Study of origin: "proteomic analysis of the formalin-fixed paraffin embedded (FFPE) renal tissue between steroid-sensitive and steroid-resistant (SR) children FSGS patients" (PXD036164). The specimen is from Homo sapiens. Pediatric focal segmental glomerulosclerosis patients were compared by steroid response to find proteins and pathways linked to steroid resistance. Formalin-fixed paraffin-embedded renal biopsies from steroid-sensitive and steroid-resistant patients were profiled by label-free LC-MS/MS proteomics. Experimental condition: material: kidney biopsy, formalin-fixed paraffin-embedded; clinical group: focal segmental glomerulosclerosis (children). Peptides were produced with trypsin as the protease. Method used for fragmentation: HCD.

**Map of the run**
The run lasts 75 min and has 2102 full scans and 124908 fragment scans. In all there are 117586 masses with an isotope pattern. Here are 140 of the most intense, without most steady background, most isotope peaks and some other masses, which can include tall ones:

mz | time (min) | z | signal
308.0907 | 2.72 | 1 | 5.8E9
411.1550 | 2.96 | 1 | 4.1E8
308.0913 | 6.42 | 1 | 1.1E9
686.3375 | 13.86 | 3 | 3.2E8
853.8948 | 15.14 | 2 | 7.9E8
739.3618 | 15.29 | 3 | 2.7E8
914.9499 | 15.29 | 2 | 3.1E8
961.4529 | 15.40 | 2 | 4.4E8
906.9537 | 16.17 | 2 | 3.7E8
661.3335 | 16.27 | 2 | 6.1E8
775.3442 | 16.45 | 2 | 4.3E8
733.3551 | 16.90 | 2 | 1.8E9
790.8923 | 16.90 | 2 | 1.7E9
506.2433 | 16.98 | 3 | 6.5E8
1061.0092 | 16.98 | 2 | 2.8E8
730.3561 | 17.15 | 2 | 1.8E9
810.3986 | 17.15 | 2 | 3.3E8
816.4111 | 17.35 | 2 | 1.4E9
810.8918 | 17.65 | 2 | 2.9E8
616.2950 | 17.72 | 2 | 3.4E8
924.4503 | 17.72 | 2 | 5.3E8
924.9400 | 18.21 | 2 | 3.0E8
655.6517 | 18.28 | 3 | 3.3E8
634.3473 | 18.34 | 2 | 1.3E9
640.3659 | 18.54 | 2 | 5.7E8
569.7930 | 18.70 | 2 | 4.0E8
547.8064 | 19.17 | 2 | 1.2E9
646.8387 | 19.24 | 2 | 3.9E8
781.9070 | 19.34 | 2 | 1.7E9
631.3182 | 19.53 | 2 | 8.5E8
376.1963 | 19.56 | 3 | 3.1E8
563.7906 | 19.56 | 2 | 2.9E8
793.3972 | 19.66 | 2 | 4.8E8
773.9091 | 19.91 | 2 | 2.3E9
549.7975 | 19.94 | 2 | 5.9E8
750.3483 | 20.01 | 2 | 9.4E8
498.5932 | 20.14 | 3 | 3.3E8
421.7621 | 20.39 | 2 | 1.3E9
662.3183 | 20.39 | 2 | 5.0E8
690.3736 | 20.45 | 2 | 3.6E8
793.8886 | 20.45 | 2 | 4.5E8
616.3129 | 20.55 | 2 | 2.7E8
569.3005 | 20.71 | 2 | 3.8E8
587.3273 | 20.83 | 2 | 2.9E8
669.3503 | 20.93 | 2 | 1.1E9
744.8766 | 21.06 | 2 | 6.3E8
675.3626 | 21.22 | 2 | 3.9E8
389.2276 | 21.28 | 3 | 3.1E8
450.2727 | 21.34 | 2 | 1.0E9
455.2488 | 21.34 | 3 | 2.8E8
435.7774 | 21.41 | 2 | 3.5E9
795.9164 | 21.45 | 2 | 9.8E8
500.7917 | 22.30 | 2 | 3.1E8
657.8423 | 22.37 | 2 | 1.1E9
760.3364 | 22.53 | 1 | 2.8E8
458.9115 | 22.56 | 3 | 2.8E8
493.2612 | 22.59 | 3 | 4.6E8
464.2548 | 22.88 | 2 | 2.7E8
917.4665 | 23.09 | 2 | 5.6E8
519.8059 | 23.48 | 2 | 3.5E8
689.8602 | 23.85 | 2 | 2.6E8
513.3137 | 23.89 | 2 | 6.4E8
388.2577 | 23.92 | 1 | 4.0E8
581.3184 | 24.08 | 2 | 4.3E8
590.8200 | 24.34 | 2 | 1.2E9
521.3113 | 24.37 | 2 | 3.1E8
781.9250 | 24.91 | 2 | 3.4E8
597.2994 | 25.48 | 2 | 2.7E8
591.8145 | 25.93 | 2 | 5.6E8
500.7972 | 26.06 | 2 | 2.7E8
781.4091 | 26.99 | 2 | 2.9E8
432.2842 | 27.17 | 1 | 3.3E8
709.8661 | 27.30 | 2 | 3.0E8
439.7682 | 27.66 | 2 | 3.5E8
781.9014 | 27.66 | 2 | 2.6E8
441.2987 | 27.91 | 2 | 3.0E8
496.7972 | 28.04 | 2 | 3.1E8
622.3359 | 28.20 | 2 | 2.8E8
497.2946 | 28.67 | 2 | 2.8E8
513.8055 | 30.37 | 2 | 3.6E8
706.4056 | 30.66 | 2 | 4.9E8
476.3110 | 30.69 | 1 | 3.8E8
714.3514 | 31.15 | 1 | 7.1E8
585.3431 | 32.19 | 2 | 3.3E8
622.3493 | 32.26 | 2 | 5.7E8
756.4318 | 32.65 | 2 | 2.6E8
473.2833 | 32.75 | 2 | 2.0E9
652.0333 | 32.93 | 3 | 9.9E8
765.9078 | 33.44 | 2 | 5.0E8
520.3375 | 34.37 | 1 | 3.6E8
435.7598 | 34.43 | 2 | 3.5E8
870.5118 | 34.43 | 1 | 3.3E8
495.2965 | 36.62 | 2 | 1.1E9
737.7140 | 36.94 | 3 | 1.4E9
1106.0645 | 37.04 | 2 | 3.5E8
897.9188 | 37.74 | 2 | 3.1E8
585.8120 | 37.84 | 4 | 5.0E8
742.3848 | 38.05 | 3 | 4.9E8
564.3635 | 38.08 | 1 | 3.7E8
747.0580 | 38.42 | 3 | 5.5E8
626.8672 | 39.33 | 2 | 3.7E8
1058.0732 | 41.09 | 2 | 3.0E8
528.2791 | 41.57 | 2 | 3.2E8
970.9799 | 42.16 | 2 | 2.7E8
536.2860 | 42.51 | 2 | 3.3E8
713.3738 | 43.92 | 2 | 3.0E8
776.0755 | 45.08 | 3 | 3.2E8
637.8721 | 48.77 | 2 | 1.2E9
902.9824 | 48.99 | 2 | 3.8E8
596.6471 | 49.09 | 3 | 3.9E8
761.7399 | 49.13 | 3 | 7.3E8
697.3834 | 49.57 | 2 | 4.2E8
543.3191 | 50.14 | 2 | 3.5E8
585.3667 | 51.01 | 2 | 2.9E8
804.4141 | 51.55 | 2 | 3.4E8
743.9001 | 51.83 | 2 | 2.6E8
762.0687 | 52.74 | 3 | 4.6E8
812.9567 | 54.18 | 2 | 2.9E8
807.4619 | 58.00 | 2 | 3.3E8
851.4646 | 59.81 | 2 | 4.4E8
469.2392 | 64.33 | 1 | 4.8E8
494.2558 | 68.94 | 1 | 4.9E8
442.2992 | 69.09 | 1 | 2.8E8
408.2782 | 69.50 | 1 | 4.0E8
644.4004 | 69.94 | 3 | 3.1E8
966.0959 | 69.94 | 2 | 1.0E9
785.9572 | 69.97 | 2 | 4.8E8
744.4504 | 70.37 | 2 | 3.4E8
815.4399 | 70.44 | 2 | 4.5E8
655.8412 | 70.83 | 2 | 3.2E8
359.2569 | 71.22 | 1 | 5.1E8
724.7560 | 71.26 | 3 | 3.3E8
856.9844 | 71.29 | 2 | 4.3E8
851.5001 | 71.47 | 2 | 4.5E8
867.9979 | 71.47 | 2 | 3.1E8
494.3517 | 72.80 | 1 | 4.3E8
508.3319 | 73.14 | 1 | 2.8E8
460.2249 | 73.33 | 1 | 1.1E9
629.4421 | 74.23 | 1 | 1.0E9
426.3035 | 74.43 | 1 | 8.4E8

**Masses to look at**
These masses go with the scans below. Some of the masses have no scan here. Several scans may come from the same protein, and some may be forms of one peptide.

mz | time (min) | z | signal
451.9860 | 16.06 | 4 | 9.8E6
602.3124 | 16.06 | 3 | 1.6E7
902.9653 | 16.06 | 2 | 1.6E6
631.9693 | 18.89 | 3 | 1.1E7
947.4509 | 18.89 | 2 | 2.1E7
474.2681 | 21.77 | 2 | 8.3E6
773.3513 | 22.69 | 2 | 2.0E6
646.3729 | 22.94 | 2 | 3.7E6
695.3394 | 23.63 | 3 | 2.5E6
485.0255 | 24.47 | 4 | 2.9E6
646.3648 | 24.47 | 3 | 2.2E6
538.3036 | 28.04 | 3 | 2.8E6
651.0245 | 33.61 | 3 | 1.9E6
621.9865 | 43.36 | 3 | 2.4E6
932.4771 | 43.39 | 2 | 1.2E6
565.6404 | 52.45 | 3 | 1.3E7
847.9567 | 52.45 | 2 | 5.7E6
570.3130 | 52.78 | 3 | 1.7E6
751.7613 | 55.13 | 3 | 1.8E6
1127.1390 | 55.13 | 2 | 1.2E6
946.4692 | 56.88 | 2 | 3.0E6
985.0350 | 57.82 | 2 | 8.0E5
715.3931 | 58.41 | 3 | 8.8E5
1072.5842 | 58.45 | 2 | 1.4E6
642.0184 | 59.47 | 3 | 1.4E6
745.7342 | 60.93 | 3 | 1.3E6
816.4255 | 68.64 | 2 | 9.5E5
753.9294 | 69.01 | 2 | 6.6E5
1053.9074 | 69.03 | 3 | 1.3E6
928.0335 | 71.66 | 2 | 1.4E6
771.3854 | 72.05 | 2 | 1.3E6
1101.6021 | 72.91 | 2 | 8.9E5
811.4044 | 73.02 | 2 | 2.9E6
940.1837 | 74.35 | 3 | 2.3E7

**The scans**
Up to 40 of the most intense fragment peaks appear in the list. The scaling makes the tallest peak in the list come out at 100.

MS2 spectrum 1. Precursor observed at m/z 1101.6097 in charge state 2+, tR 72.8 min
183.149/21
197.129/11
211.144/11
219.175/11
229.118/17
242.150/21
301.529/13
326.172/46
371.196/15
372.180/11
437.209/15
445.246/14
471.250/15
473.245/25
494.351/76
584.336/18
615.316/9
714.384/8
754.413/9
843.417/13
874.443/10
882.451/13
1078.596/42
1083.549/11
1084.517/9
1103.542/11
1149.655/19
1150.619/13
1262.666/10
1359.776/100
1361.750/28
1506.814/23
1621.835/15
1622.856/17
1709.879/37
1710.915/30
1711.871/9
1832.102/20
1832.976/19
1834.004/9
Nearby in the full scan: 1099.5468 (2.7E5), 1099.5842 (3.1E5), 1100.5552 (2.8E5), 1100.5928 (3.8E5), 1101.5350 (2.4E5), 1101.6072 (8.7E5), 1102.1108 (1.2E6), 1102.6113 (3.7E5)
What each peak is:
1078.596: y10
1149.655: y11 +A
1359.776: y13 +PI
1506.814: y14 +F
1621.835: y15 +D
242.150: b3 +AAV
371.196: b4 +E
843.417: b8
326.172: VEP internal
Peptide: AAVEPIDFPIAPVYAASMVLK (confidence 75%)
From: Acetyl-CoA acetyltransferase, mitochondrial (ACAT1, P24752), if the peptide is right

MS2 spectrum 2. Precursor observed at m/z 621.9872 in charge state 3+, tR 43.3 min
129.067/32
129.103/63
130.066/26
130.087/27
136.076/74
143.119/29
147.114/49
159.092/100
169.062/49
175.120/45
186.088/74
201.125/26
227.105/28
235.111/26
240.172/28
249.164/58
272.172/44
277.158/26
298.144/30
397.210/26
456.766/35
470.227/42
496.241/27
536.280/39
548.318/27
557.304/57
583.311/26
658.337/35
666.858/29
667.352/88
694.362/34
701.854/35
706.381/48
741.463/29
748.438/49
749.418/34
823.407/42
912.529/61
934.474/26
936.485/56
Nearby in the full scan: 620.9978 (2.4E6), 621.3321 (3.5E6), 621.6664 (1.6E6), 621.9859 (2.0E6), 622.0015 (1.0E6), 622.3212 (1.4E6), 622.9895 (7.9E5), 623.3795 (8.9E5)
What each peak is:
147.114: y1 +K
496.241: y4 +YAD
706.381: y6 +PI
934.474: y8 +DI
536.280: y9++ +H
658.337: y11++ +PF
701.854: y12++ +S
186.088: b2 +GQ
129.103: y1-H2O
130.087: y1-NH3
169.062: b2-NH3
136.076: Imm-Y
Peptide: GQYISPFHDIPIYADK (confidence 99%)
From: Inorganic pyrophosphatase (PPA1, Q15181)

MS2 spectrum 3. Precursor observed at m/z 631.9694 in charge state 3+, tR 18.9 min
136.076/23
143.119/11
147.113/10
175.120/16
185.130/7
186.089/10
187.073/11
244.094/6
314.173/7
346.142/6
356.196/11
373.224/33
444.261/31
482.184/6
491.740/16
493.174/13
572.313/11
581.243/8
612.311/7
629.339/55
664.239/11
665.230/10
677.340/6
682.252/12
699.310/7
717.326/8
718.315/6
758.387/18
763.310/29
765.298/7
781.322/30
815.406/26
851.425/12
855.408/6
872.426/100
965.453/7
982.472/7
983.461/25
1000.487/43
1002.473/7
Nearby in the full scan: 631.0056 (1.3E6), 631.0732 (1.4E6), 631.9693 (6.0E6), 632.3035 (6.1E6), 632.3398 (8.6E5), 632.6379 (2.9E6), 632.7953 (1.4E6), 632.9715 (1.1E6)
What each peak is:
175.120: y1 +R
373.224: y3 +PT
444.261: y4 +A
572.313: y5 +Q
629.339: y6 +G
758.387: y7 +E
815.406: y8 +G
872.426: y9 +G
1000.487: y10 +Q
682.252: b6
781.322: b7 +V
356.196: y3-NH3
612.311: y6-NH3
855.408: y9-NH3
982.472: y10-H2O
983.461: y10-NH3
491.740: y10-H2O++
346.142: b3-H2O
493.174: b4-H2O
664.239: b6-H2O
665.230: b6-NH3
717.326: b7-CH4SO
763.310: b7-H2O
186.089: QG internal
187.073: GE internal
244.094: GGE internal
136.076: Imm-Y
Peptide: EAYM(+15.99)GNVLQGGEGQAPTR (confidence 99%)
From: Acetyl-CoA acetyltransferase, mitochondrial (ACAT1, P24752)

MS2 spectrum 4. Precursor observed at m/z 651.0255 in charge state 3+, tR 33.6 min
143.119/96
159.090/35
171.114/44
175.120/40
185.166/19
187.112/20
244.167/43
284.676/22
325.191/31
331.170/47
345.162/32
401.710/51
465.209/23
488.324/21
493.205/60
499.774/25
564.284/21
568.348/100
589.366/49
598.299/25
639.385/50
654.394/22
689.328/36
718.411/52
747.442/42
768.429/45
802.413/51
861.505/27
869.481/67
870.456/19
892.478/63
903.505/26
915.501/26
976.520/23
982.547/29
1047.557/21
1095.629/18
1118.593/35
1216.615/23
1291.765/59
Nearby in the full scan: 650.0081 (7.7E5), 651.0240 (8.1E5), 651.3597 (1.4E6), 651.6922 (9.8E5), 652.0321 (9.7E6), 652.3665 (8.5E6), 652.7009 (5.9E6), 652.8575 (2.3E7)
What each peak is:
175.120: y1 +R
488.324: y4 +TLV
589.366: y5 +T
718.411: y6 +E
903.505: y8 +GQ
747.442: b6
1216.615: b10-NH3
185.166: a2
159.090: Imm-W
Peptide: LVHLQK(+27.99)WDGQETTLVR (confidence 30%); or (+27.99)-LVHLQKWDGQETTLVR (confidence 5%)
The doubt is over which residue is modified.
From: Fatty acid-binding protein, heart (FABP3, P05413), if the peptide is right

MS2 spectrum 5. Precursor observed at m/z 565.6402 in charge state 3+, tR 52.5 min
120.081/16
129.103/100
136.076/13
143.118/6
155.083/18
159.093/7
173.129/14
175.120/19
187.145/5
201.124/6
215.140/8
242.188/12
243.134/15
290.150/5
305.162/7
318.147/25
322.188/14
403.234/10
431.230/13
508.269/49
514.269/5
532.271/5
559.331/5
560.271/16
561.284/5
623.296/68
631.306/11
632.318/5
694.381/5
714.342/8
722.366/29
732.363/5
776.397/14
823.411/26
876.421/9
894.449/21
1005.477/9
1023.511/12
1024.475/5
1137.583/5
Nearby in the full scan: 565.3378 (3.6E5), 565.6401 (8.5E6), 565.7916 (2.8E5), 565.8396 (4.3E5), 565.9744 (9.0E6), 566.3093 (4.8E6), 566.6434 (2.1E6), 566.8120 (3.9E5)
What each peak is:
175.120: y1 +R
322.188: y2 +F
508.269: y3 +W
623.296: y4 +D
722.366: y5 +V
823.411: y6 +T
894.449: y7 +A
242.188: b2 +LK
559.331: b5 +PGY
305.162: y2-NH3
1005.477: y8-H2O
560.271: y9-NH3++
155.083: PG internal
173.129: TV-CO internal
201.124: TV internal
215.140: LE-CO internal
243.134: LE internal
318.147: PGY internal
431.230: PGYL internal
631.306: PGYLEA internal
120.081: Imm-F
136.076: Imm-Y
159.093: Imm-W
Peptide: LKPGYLEATVDWFR (confidence 99%)
From: Inorganic pyrophosphatase (PPA1, Q15181)

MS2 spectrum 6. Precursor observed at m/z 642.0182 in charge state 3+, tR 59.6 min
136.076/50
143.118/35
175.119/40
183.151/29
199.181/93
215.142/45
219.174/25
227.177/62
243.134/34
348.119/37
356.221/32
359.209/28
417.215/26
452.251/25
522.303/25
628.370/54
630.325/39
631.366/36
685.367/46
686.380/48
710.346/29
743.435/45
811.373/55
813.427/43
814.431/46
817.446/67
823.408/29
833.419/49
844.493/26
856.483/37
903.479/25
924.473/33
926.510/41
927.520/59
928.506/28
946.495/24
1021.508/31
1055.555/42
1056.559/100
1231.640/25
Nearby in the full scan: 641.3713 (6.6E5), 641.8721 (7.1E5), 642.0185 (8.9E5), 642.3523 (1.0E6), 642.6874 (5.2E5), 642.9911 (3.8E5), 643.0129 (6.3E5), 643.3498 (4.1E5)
What each peak is:
833.419: y7
417.215: y7++
1021.508: y9 +ST
1231.640: y11 +PI
452.251: b5
813.427: y16-NH3++
Peptide: (-17.03)-QAVLGAGLPISTPC(+57.02)TTINK (confidence 60%)
From: Acetyl-CoA acetyltransferase, mitochondrial (ACAT1, P24752), if the peptide is right
Probable second peptide in the scan: LLELQYFISR [z=2] - y1 175.119, b2 227.177, b3 356.221, y4 522.303, y5 685.367, y7 926.510, y8 1055.555

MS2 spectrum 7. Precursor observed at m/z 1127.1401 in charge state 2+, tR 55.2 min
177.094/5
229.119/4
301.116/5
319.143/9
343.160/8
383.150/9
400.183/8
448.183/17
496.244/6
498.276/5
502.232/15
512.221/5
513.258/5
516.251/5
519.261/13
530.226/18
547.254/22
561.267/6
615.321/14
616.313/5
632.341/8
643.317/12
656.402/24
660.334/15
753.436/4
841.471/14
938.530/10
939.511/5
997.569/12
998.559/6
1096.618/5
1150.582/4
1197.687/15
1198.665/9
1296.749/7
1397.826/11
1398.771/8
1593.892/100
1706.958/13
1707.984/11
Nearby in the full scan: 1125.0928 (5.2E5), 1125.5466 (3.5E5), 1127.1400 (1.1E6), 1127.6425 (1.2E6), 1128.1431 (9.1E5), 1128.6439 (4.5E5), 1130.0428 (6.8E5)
What each peak is:
656.402: y6
841.471: y8 +GQ
997.569: y9 +K(+27.99)
1096.618: y10 +V
1197.687: y11 +T
1296.749: y12 +V
1397.826: y13 +T
1593.892: y15 +PV
319.143: b3 +FGN
448.183: b4 +E
547.254: b5 +V
660.334: b6 +I
530.226: b5-NH3
643.317: b6-NH3
939.511: b9-H2O
632.341: a6
229.119: EV internal
301.116: GNE internal
343.160: NEV internal
400.183: GNEV internal
Peptide: FGNEVIPVTVTVK(+27.99)GQPDVVVK (confidence 90%)
From: Acetyl-CoA acetyltransferase, mitochondrial (ACAT1, P24752)

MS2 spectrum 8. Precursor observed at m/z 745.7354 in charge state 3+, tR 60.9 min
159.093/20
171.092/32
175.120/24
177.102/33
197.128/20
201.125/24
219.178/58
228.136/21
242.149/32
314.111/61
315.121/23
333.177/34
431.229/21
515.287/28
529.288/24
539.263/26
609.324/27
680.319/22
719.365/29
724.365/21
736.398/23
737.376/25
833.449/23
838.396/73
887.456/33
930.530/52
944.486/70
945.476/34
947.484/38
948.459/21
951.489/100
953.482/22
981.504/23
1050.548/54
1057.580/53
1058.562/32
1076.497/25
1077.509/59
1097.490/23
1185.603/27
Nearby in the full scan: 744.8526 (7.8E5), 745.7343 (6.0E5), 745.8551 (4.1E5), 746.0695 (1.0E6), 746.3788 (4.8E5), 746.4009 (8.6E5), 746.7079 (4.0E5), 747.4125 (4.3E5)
What each peak is:
333.177: y3 +ADK
609.324: y5 +YL
724.365: y6 +D
838.396: y7 +N
951.489: y8 +L
1050.548: y9 +V
719.365: b7
887.456: b9 +PA
944.486: b10 +G
1057.580: b11 +L
529.288: b11++
1185.603: b12 +Q
177.102: a2
228.136: QV internal
242.149: LQ internal
Peptide: GFGDLK(+14.02)SPAGLQVLNDYLADK (confidence 65%); or GFGD(+14.02)LKSPAGLQVLNDYLADK (confidence 20%)
The doubt is over which residue is modified.
From: Elongation factor 1-beta (EEF1B2, P24534)

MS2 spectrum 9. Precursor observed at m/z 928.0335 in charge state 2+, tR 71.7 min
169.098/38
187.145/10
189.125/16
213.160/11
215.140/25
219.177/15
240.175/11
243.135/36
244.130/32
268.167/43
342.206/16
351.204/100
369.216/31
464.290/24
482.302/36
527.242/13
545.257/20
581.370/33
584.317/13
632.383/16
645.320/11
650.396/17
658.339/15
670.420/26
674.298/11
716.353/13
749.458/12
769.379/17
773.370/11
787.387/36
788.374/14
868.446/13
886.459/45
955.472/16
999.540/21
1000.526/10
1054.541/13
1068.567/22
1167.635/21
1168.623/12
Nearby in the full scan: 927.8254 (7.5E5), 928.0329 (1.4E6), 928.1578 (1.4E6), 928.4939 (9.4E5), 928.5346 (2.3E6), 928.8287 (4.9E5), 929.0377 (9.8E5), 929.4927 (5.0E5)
What each peak is:
189.125: y2 +VA
670.420: y7
243.135: b2 +IE
342.206: b3 +V
645.320: b6 +STD
716.353: b7 +A
787.387: b8 +A
886.459: b9 +V
999.540: b10 +L
769.379: b8-H2O
868.446: b9-H2O
1068.567: b11-H2O
1167.635: b12-H2O
215.140: a2
268.167: VPA internal
369.216: PAVT internal
482.302: PAVTL internal
581.370: PAVTLV internal
Peptide: IEVSTDAAVLSVPAVTLVA (confidence 99%)
From: SPATS2-like protein (SPATS2L, Q9NUQ6)

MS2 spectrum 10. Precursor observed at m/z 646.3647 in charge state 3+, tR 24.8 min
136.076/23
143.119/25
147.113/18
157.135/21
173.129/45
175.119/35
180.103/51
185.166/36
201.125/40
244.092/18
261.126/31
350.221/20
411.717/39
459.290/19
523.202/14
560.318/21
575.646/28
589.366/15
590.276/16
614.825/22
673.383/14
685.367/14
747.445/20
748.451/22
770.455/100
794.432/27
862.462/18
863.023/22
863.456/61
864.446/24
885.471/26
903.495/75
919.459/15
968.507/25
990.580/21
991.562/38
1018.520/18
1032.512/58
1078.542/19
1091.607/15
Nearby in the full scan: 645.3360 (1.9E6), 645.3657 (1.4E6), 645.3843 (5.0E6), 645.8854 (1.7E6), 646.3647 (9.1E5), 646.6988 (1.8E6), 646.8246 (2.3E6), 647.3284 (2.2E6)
What each peak is:
175.119: y1 +R
589.366: y5
903.495: y8 +GQE
1018.520: y9 +D
794.432: y13++
575.646: y14+++ +H
350.221: b3 +LVH
1091.607: b9
185.166: a2
Peptide: LVHLQK(+14.02)WDGQETTLVR (confidence 35%)
From: Fatty acid-binding protein, heart (FABP3, P05413), if the peptide is right

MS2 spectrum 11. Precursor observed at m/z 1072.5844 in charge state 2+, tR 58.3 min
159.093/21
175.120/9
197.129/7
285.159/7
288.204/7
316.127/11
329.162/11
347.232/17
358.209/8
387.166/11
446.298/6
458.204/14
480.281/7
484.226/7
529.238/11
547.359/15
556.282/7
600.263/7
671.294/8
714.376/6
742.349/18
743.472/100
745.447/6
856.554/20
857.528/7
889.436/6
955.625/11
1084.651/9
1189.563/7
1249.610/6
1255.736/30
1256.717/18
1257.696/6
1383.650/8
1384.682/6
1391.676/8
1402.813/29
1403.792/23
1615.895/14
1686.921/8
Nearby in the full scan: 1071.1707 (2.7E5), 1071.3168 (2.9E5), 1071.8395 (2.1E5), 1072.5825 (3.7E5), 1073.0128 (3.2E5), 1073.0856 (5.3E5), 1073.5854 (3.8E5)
What each peak is:
347.232: y3 +TVK
446.298: y4 +V
743.472: y7 +PVT
856.554: y8 +I
955.625: y9 +V
1084.651: y10 +E
1255.736: y12 +GN
1402.813: y13 +F
1615.895: y15 +GK(+27.99)
1686.921: y16 +A
329.162: b3 +AAW
458.204: b4 +E
529.238: b5 +A
742.349: b7 +GK(+27.99)
889.436: b8 +F
1383.650: b13-H2O
197.129: PV internal
285.159: AGK(+27.99) internal
387.166: AWE internal
159.093: Imm-W
Peptide: AAWEAGK(+27.99)FGNEVIPVTVTVK (confidence 90%)
From: Acetyl-CoA acetyltransferase, mitochondrial (ACAT1, P24752)

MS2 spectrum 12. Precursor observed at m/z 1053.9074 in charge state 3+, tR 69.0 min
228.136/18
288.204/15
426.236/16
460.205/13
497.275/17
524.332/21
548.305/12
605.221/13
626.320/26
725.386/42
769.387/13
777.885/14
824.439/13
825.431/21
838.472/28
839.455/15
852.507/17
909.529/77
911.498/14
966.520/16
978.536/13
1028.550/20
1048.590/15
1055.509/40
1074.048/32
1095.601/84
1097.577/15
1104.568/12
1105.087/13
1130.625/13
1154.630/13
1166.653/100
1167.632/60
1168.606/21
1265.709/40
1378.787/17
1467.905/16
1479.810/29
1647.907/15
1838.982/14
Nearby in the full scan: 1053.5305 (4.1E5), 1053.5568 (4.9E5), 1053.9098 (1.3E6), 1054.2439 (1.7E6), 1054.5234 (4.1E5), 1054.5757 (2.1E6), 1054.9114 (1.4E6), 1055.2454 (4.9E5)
What each peak is:
288.204: y2 +IR
524.332: y4 +HV
852.507: y7 +TQV
909.529: y8 +G
1095.601: y9 +W
548.305: y9++
1166.653: y10 +A
1265.709: y11 +V
1378.787: y12 +L
228.136: b2 +NI
838.472: y15-H2O++
426.236: PLSQ internal
497.275: PLSQA internal
626.320: PLSQAE internal
Peptide: NIPLSQAEVIQEGSDVTLVAWGTQVHVIR (confidence 90%)
From: 2-oxoisovalerate dehydrogenase subunit beta, mitochondrial (BCKDHB, P21953)

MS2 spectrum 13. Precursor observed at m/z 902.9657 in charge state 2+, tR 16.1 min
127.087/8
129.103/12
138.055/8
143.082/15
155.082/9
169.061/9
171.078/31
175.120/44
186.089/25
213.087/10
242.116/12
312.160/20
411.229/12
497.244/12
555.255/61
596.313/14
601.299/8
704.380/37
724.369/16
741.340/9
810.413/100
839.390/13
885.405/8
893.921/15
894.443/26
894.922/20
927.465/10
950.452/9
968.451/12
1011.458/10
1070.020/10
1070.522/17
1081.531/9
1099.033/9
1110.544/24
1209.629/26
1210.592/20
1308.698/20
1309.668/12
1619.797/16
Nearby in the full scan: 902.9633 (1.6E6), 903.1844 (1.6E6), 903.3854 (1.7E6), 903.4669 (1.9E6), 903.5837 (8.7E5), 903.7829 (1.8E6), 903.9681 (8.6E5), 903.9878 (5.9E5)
What each peak is:
175.120: y1 +R
724.369: y5
839.390: y6 +D
968.451: y7 +E
1110.544: y8 +K(+14.02)
1209.629: y9 +V
1308.698: y10 +V
704.380: y11++ +V
1619.797: y13 +PD
810.413: y13++
186.089: b2 +GQ
497.244: b5 +PDV
596.313: b6 +V
1081.531: b10
1210.592: b11 +E
169.061: b2-NH3
894.443: prec-NH3++
213.087: PD internal
312.160: PDV internal
411.229: PDVV internal
Peptide: GQPDVVVK(+14.02)EDEEYKR (confidence 85%)
From: Acetyl-CoA acetyltransferase, mitochondrial (ACAT1, P24752)

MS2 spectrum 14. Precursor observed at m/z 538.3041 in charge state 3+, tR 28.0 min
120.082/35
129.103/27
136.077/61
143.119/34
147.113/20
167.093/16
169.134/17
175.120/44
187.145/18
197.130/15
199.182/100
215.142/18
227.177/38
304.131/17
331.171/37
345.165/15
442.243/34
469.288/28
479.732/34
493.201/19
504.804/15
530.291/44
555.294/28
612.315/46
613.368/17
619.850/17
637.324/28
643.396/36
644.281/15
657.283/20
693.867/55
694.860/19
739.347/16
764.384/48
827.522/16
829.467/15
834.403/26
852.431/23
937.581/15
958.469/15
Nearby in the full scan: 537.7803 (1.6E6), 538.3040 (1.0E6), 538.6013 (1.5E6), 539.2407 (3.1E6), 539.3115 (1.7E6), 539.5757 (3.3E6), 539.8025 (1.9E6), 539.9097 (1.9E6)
What each peak is:
175.120: y1 +R
764.384: y7
958.469: y8 +H(+57.02)
479.732: y8++
637.324: y11++ +TLT
693.867: y12++ +L
227.177: b2 +LI
199.182: a2
Peptide: LILTLTH(+57.02)GTAVC(+57.02)TR (confidence 40%)
From: Fatty acid-binding protein, heart (FABP3, P05413), if the peptide is right

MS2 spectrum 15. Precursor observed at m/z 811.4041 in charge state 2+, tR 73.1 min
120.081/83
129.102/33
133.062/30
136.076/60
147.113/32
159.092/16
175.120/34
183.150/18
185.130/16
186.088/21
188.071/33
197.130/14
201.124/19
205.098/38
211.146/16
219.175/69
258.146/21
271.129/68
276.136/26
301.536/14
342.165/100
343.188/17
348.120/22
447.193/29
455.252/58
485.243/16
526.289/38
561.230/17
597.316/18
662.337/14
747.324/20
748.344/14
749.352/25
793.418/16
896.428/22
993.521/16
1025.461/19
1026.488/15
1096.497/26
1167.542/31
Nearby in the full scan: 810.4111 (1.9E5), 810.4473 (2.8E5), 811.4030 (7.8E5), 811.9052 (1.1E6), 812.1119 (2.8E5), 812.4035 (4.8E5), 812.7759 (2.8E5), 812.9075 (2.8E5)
What each peak is:
147.113: y1 +K
662.337: y5
749.352: y6 +S
896.428: y7 +F
1025.461: y8 +E
1096.497: y9 +A
1167.542: y10 +A
271.129: b2 +(+27.99)-LE
342.165: b3 +A
455.252: b4 +L
526.289: b5 +A
597.316: b6 +A
129.102: y1-H2O
258.146: y2-NH3
185.130: AL internal
120.081: Imm-F
159.092: Imm-W
Peptide: (+27.99)-LEALAAEFSSNWQK (confidence 90%)
From: SUN domain-containing protein 2 (SUN2, Q9UH99)

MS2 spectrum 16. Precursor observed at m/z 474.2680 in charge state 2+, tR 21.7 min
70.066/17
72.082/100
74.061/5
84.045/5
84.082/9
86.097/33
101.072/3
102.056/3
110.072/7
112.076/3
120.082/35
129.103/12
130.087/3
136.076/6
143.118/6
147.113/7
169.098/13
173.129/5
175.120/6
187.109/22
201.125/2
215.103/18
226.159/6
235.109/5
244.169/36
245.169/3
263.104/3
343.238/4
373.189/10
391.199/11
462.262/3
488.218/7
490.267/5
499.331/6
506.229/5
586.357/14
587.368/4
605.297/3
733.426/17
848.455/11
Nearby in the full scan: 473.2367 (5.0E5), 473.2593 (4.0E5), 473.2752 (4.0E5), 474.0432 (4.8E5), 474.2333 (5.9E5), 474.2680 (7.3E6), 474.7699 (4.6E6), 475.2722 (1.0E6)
What each peak is:
147.113: y1 +K
244.169: y2 +P
343.238: y3 +V
499.331: y4 +K(+27.99)
586.357: y5 +S
733.426: y6 +F
848.455: y7 +D
215.103: b2 +VD
605.297: b5 +FSK(+27.99)
129.103: y1-H2O
130.087: y1-NH3
187.109: a2
235.109: FS internal
263.104: DF internal
373.189: FSK(+27.99)-H2O internal
391.199: FSK(+27.99) internal
490.267: FSK(+27.99)V internal
506.229: DFSK(+27.99) internal
70.066: Imm-P
72.082: Imm-V
84.082: Imm-K-NH3
120.082: Imm-F
Peptide: VDFSK(+27.99)VPK (confidence 90%)
From: Acetyl-CoA acetyltransferase, mitochondrial (ACAT1, P24752)

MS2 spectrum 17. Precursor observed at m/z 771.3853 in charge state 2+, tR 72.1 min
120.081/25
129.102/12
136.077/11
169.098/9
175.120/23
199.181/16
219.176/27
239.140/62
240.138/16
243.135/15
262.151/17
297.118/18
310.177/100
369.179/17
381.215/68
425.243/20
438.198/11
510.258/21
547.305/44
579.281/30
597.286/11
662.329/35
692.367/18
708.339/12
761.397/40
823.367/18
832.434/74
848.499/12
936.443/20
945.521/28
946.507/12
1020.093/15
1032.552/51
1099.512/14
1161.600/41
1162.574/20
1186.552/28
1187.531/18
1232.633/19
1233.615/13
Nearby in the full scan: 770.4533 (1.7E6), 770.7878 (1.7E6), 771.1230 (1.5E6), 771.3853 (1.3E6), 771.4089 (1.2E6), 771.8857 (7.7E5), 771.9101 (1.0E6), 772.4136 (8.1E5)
What each peak is:
175.120: y1 +R
579.281: y4 +QFE
708.339: y5 +E
823.367: y6 +D
936.443: y7 +I
1099.512: y8 +Y
1186.552: y9 +S
243.135: b2 +(+27.99)-TI
425.243: b4-H2O
120.081: Imm-F
136.077: Imm-Y
Peptide: (+27.99)-TIISYIDEQFER (confidence 80%); or T(+27.99)IISYIDEQFER (confidence 5%)
The doubt is over which residue is modified.
From: Septin-2 (SEPTIN2, Q15019)

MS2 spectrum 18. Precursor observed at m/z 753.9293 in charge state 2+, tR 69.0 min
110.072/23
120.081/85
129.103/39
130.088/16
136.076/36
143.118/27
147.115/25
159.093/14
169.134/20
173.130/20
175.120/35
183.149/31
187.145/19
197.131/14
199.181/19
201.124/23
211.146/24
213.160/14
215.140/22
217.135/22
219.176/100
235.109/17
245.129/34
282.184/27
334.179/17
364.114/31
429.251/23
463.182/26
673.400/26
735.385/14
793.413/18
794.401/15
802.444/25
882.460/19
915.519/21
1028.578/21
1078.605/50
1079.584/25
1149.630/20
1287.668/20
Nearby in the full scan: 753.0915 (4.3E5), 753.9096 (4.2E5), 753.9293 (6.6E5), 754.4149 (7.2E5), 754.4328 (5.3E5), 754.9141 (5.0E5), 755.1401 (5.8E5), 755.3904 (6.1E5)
What each peak is:
147.115: y1 +K
882.460: y8
1078.605: y10 +PV
1149.630: y11 +A
245.129: b2 +FP
429.251: b4 +IA
129.103: y1-H2O
130.088: y1-NH3
217.135: a2
282.184: PIA internal
334.179: VYA internal
120.081: Imm-F
136.076: Imm-Y
Peptide: FPIAPVYAASMVLK (confidence 70%)
From: Acetyl-CoA acetyltransferase, mitochondrial (ACAT1, P24752), if the peptide is right

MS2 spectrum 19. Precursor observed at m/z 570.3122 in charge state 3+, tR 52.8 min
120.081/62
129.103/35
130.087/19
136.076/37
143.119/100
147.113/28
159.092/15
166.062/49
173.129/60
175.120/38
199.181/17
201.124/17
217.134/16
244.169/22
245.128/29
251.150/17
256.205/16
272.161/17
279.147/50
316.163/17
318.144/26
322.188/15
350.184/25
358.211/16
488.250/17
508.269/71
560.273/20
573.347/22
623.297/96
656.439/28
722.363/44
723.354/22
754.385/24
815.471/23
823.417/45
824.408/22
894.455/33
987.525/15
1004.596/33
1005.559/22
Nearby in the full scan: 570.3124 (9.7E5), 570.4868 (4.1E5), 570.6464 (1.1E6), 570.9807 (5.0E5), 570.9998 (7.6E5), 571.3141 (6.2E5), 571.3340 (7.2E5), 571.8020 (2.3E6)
Compared with scan 5, the neutral mass is about 14.02 Da heavier. The peaks in common include scan 5's y1, y2, y3, y4, y5, y6 and y7. Shifted by that mass: scan 5's b2 to 256.205, b5 to 573.347.
What each peak is:
175.120: y1 +R
322.188: y2 +F
508.269: y3 +W
623.297: y4 +D
722.363: y5 +V
823.417: y6 +T
894.455: y7 +A
256.205: b2 +LK(+14.02)
573.347: b5 +PGY
815.471: b7 +LE
560.273: y9-NH3++
173.129: TV-CO internal
201.124: TV internal
272.161: ATV internal
120.081: Imm-F
136.076: Imm-Y
159.092: Imm-W
Peptide: LK(+14.02)PGYLEATVDWFR (confidence 85%)
From: Inorganic pyrophosphatase (PPA1, Q15181)

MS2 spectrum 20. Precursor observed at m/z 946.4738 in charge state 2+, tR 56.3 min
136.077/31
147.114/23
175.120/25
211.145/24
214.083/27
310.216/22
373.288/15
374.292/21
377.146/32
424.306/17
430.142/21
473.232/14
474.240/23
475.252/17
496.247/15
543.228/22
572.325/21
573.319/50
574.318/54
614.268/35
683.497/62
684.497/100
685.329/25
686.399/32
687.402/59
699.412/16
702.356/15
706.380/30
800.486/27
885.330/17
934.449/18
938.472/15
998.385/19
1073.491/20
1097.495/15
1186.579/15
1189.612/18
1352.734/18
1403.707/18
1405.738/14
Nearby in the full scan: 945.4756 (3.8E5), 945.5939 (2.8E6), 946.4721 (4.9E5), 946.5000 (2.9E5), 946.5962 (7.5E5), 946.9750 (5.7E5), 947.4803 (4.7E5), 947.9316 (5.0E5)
What each peak is: no assignments
Peptide: no confident match

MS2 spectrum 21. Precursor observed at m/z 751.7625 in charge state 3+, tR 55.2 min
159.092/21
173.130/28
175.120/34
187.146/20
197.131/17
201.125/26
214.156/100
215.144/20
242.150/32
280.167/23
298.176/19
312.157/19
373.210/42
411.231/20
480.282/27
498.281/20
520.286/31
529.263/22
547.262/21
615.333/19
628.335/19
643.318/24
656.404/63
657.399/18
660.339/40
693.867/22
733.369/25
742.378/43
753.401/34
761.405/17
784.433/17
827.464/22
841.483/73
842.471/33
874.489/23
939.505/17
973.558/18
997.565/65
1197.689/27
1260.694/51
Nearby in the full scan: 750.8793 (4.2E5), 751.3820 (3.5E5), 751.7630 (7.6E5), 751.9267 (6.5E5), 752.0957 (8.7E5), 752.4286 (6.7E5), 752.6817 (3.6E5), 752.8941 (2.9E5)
What each peak is:
173.130: y3++ +VVK
656.404: y6 +PDV
841.483: y8 +GQ
997.565: y9 +K(+27.99)
1197.689: y11 +TV
547.262: b5
660.339: b6 +I
643.318: b6-NH3
939.505: b9-H2O
280.167: PVT-H2O internal
298.176: PVT internal
312.157: PDV internal
Peptide: FGNEVIPVTVTVK(+27.99)GQPDVVVK (confidence 40%)
From: Acetyl-CoA acetyltransferase, mitochondrial (ACAT1, P24752), if the peptide is right

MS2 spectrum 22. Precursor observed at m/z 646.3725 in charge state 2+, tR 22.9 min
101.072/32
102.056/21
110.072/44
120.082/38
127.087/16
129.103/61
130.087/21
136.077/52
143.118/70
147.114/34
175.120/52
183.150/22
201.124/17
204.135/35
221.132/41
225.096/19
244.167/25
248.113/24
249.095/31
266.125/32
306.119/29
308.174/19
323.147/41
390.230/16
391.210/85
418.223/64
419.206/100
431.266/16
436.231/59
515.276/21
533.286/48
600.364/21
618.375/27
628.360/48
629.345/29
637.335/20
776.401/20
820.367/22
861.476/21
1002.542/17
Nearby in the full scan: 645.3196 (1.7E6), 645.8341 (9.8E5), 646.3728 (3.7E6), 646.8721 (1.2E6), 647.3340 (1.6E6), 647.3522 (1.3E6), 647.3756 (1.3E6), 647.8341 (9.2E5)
What each peak is:
147.114: y1 +K
204.135: y2 +G
431.266: y4 +VQ
1002.542: y9
861.476: b7
129.103: y1-H2O
130.087: y1-NH3
436.231: y8-H2O++
101.072: Imm-Q
102.056: Imm-E
120.082: Imm-F
Peptide: FK(+14.02)LITEDVQGK (confidence 35%)
From: Small ribosomal subunit protein eS1 (RPS3A, P61247), if the peptide is right

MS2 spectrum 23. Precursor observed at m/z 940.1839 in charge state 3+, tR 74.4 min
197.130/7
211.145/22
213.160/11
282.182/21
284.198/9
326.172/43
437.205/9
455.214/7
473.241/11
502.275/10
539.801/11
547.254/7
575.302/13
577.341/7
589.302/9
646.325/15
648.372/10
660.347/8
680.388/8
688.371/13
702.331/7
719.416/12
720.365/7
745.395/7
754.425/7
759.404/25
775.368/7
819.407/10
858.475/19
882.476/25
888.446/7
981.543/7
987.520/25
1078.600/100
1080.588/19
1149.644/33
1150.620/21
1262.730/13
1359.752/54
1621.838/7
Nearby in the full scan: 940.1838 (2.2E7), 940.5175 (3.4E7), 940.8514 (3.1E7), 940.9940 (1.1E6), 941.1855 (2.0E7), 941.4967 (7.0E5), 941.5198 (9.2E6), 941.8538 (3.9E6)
What each peak is:
577.341: y5
648.372: y6 +A
719.416: y7 +A
882.476: y8 +Y
981.543: y9 +V
1078.600: y10 +P
539.801: y10++
1149.644: y11 +A
1262.730: y12 +I
1359.752: y13 +P
680.388: y13++
1621.838: y15 +DF
213.160: b2 +IV
284.198: b3 +A
688.371: b7
759.404: b8 +A
858.475: b9 +V
987.520: b10 +E
1150.620: y22-NH3++
197.130: PV internal
211.145: PI internal
282.182: PIA internal
326.172: VEP internal
455.214: EPID internal
473.241: PIDF internal
589.302: PVYAAS internal
Peptide: IVAFADAAVEPIDFPIAPVYAASMVLK (confidence 99%)
From: Acetyl-CoA acetyltransferase, mitochondrial (ACAT1, P24752)

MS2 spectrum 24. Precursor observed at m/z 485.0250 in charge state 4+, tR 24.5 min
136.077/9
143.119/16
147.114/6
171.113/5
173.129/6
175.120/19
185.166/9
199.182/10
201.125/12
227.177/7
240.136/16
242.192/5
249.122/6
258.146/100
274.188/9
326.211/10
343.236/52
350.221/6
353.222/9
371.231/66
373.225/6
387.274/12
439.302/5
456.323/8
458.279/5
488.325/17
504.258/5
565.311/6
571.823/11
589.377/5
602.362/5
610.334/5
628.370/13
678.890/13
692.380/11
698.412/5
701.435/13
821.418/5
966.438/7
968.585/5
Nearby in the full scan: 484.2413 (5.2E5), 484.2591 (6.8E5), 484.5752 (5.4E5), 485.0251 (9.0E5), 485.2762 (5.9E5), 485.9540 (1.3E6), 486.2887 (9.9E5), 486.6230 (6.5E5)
What each peak is:
175.120: y1 +R
274.188: y2 +V
387.274: y3 +L
488.325: y4 +T
589.377: y5 +T
350.221: b3 +LVH
610.334: b10++
185.166: a2
Peptide: LVHLQK(+14.02)WDGQETTLVR (confidence 25%); or LVHLQKWD(+14.02)GQETTLVR (confidence 5%)
The doubt is over which residue is modified.
From: Fatty acid-binding protein, heart (FABP3, P05413), if the peptide is right

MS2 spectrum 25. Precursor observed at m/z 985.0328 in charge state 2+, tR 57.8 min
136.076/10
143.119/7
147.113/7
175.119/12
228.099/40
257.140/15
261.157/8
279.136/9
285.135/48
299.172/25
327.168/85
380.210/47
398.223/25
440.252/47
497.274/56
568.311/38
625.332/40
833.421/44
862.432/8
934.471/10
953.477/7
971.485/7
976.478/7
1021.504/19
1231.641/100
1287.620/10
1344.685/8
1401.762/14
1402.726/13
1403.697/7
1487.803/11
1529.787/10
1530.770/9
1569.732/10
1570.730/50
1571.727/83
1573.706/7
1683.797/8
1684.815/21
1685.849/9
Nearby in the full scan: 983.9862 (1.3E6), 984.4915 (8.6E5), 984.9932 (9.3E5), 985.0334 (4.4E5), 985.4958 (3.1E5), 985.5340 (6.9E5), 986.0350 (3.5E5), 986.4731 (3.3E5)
What each peak is:
147.113: y1 +K
261.157: y2 +N
833.421: y7
934.471: y8 +T
1021.504: y9 +S
1231.641: y11 +PI
228.099: b2 +(+27.99)-QA
327.168: b3 +V
440.252: b4 +L
497.274: b5 +G
568.311: b6 +A
625.332: b7 +G
299.172: a3
Peptide: (+27.99)-QAVLGAGLPISTPC(+57.02)TTINK (confidence 90%)
From: Acetyl-CoA acetyltransferase, mitochondrial (ACAT1, P24752)

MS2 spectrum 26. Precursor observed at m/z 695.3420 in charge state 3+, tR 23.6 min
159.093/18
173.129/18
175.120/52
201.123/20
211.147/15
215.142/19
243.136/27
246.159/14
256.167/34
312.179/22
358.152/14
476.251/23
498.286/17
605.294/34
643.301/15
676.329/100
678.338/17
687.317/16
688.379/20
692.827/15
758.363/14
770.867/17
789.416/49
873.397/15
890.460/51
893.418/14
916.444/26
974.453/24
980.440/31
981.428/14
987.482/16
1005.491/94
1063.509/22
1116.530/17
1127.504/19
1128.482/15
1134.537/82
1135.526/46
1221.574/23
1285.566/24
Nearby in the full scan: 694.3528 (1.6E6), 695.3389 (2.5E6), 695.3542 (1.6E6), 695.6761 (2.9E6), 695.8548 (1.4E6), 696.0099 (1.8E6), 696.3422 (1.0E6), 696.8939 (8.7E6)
What each peak is:
175.120: y1 +R
312.179: y2 +H
498.286: y4 +SV
980.440: y8
1127.504: y9 +F
1285.566: y11 +SA
692.827: y12++ +V
770.867: y14++ +GV
201.123: b2 +LS
1063.509: y9-CH4SO
1221.574: y11-CH4SO
173.129: a2
Peptide: LSNTQGVVSAFSTM(+15.99)M(+15.99)SVHR (confidence 99%)
From: ATP synthase peripheral stalk subunit OSCP, mitochondrial (ATP5PO, P48047)
Probable second peptide in the scan: AALEDTLAETEAR [z=2] - y2 246.159, b3 256.167, y4 476.251, y5 605.294, y6 676.329, y7 789.416, y8 890.460, y9 1005.491, y10 1134.537

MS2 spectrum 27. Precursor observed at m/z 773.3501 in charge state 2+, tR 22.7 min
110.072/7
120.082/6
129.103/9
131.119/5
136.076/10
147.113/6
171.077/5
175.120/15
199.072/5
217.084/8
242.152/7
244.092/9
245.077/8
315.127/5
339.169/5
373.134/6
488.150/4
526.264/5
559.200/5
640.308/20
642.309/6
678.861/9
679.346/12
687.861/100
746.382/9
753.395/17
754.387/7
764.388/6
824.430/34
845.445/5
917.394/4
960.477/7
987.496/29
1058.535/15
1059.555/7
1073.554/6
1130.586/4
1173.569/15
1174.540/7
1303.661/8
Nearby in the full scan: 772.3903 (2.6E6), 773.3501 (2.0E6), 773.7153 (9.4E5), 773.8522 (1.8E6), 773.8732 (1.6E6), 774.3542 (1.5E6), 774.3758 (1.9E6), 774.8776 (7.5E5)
What each peak is:
175.120: y1 +R
526.264: y4 +SYT
640.308: y5 +N
753.395: y6 +I
824.430: y7 +A
987.496: y8 +Y
1058.535: y9 +A
1173.569: y10 +D
245.077: b2 +N(+0.98)E
373.134: b3 +Q
559.200: b5 +DA
642.309: y11-H2O++
217.084: a2
244.092: QD internal
136.076: Imm-Y
Peptide: N(+0.98)EQDAYAINSYTR (confidence 95%)
From: Acetyl-CoA acetyltransferase, mitochondrial (ACAT1, P24752)

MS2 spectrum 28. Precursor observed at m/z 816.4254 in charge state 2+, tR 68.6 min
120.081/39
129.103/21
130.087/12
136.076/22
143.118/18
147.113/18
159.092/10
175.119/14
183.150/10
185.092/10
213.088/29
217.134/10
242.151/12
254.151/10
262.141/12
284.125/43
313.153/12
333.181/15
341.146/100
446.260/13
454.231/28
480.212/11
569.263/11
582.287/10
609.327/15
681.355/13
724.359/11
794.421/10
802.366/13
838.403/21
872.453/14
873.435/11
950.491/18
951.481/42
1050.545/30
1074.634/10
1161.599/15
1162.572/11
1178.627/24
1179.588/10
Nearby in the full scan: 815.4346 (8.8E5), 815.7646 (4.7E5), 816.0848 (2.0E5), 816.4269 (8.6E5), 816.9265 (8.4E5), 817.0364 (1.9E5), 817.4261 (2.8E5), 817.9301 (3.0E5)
What each peak is:
147.113: y1 +K
262.141: y2 +D
333.181: y3 +A
446.260: y4 +L
609.327: y5 +Y
724.359: y6 +D
838.403: y7 +N
951.481: y8 +L
1050.545: y9 +V
1178.627: y10 +Q
213.088: b2 +(+27.99)-SP
284.125: b3 +A
341.146: b4 +G
454.231: b5 +L
582.287: b6 +Q
681.355: b7 +V
129.103: y1-H2O
130.087: y1-NH3
1161.599: y10-NH3
185.092: a2
313.153: a4
242.151: LQ internal
136.076: Imm-Y
Peptide: (+27.99)-SPAGLQVLNDYLADK (confidence 90%)
From: Elongation factor 1-beta (EEF1B2, P24534)

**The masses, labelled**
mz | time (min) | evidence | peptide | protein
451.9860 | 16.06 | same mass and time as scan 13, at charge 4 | GQPDVVVK(+14.02)EDEEYKR | ACAT1
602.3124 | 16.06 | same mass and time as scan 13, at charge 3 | GQPDVVVK(+14.02)EDEEYKR | ACAT1
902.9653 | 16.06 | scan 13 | GQPDVVVK(+14.02)EDEEYKR | ACAT1
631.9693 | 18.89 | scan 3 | EAYM(+15.99)GNVLQGGEGQAPTR | ACAT1
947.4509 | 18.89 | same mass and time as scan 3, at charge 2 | EAYM(+15.99)GNVLQGGEGQAPTR | ACAT1
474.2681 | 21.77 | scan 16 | VDFSK(+27.99)VPK | ACAT1
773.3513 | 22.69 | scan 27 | N(+0.98)EQDAYAINSYTR | ACAT1
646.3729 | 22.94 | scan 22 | FK(+14.02)LITEDVQGK (only a guess) | RPS3A, if the peptide is right
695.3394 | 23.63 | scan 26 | LSNTQGVVSAFSTM(+15.99)M(+15.99)SVHR | ATP5PO
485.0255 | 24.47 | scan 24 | LVHLQK(+14.02)WDGQETTLVR (only a guess) | FABP3, if the peptide is right
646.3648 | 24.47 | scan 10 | LVHLQK(+14.02)WDGQETTLVR (only a guess) | FABP3, if the peptide is right
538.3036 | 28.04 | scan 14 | LILTLTH(+57.02)GTAVC(+57.02)TR (only a guess) | FABP3, if the peptide is right
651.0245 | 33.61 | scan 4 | LVHLQK(+27.99)WDGQETTLVR (only a guess) | FABP3, if the peptide is right
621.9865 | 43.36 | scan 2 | GQYISPFHDIPIYADK | PPA1
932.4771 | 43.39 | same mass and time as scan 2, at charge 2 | GQYISPFHDIPIYADK | PPA1
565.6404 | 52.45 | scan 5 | LKPGYLEATVDWFR | PPA1
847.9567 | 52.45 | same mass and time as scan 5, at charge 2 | LKPGYLEATVDWFR | PPA1
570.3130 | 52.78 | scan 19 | LK(+14.02)PGYLEATVDWFR | PPA1
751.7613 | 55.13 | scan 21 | FGNEVIPVTVTVK(+27.99)GQPDVVVK (only a guess) | ACAT1, if the peptide is right
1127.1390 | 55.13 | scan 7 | FGNEVIPVTVTVK(+27.99)GQPDVVVK | ACAT1
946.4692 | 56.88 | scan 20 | no label | -
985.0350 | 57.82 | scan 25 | (+27.99)-QAVLGAGLPISTPC(+57.02)TTINK | ACAT1
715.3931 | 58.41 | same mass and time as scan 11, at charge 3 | AAWEAGK(+27.99)FGNEVIPVTVTVK | ACAT1
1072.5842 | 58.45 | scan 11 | AAWEAGK(+27.99)FGNEVIPVTVTVK | ACAT1
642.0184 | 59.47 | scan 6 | (-17.03)-QAVLGAGLPISTPC(+57.02)TTINK (uncertain) | ACAT1, if the peptide is right
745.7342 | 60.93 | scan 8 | GFGDLK(+14.02)SPAGLQVLNDYLADK (site uncertain) | EEF1B2
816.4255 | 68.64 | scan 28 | (+27.99)-SPAGLQVLNDYLADK | EEF1B2
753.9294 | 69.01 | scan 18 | FPIAPVYAASMVLK (uncertain) | ACAT1, if the peptide is right
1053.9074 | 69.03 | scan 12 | NIPLSQAEVIQEGSDVTLVAWGTQVHVIR | BCKDHB
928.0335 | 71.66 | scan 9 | IEVSTDAAVLSVPAVTLVA | SPATS2L
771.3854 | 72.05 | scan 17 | (+27.99)-TIISYIDEQFER (site uncertain) | SEPTIN2
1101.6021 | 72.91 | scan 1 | AAVEPIDFPIAPVYAASMVLK (uncertain) | ACAT1, if the peptide is right
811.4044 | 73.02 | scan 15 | (+27.99)-LEALAAEFSSNWQK | SUN2
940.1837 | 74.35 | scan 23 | IVAFADAAVEPIDFPIAPVYAASMVLK | ACAT1

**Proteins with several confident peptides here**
- Scans 2, 5 and 19: 2 peptides of Inorganic pyrophosphatase (PPA1, Q15181). These scans cover residues 26-41 and 178-191 of its 289 residues.
- Scans 3, 7, 11, 13, 16, 23, 25 and 27: 8 peptides of Acetyl-CoA acetyltransferase, mitochondrial (ACAT1, P24752). These scans cover residues 88-124, 209-221, 224-266 and 312-338 of its 427 residues. Scans 1, 6, 18 and 21 may belong here too.
- Scans 8 and 28: 2 peptides of Elongation factor 1-beta (EEF1B2, P24534). These scans cover residues 2-22 of its 225 residues.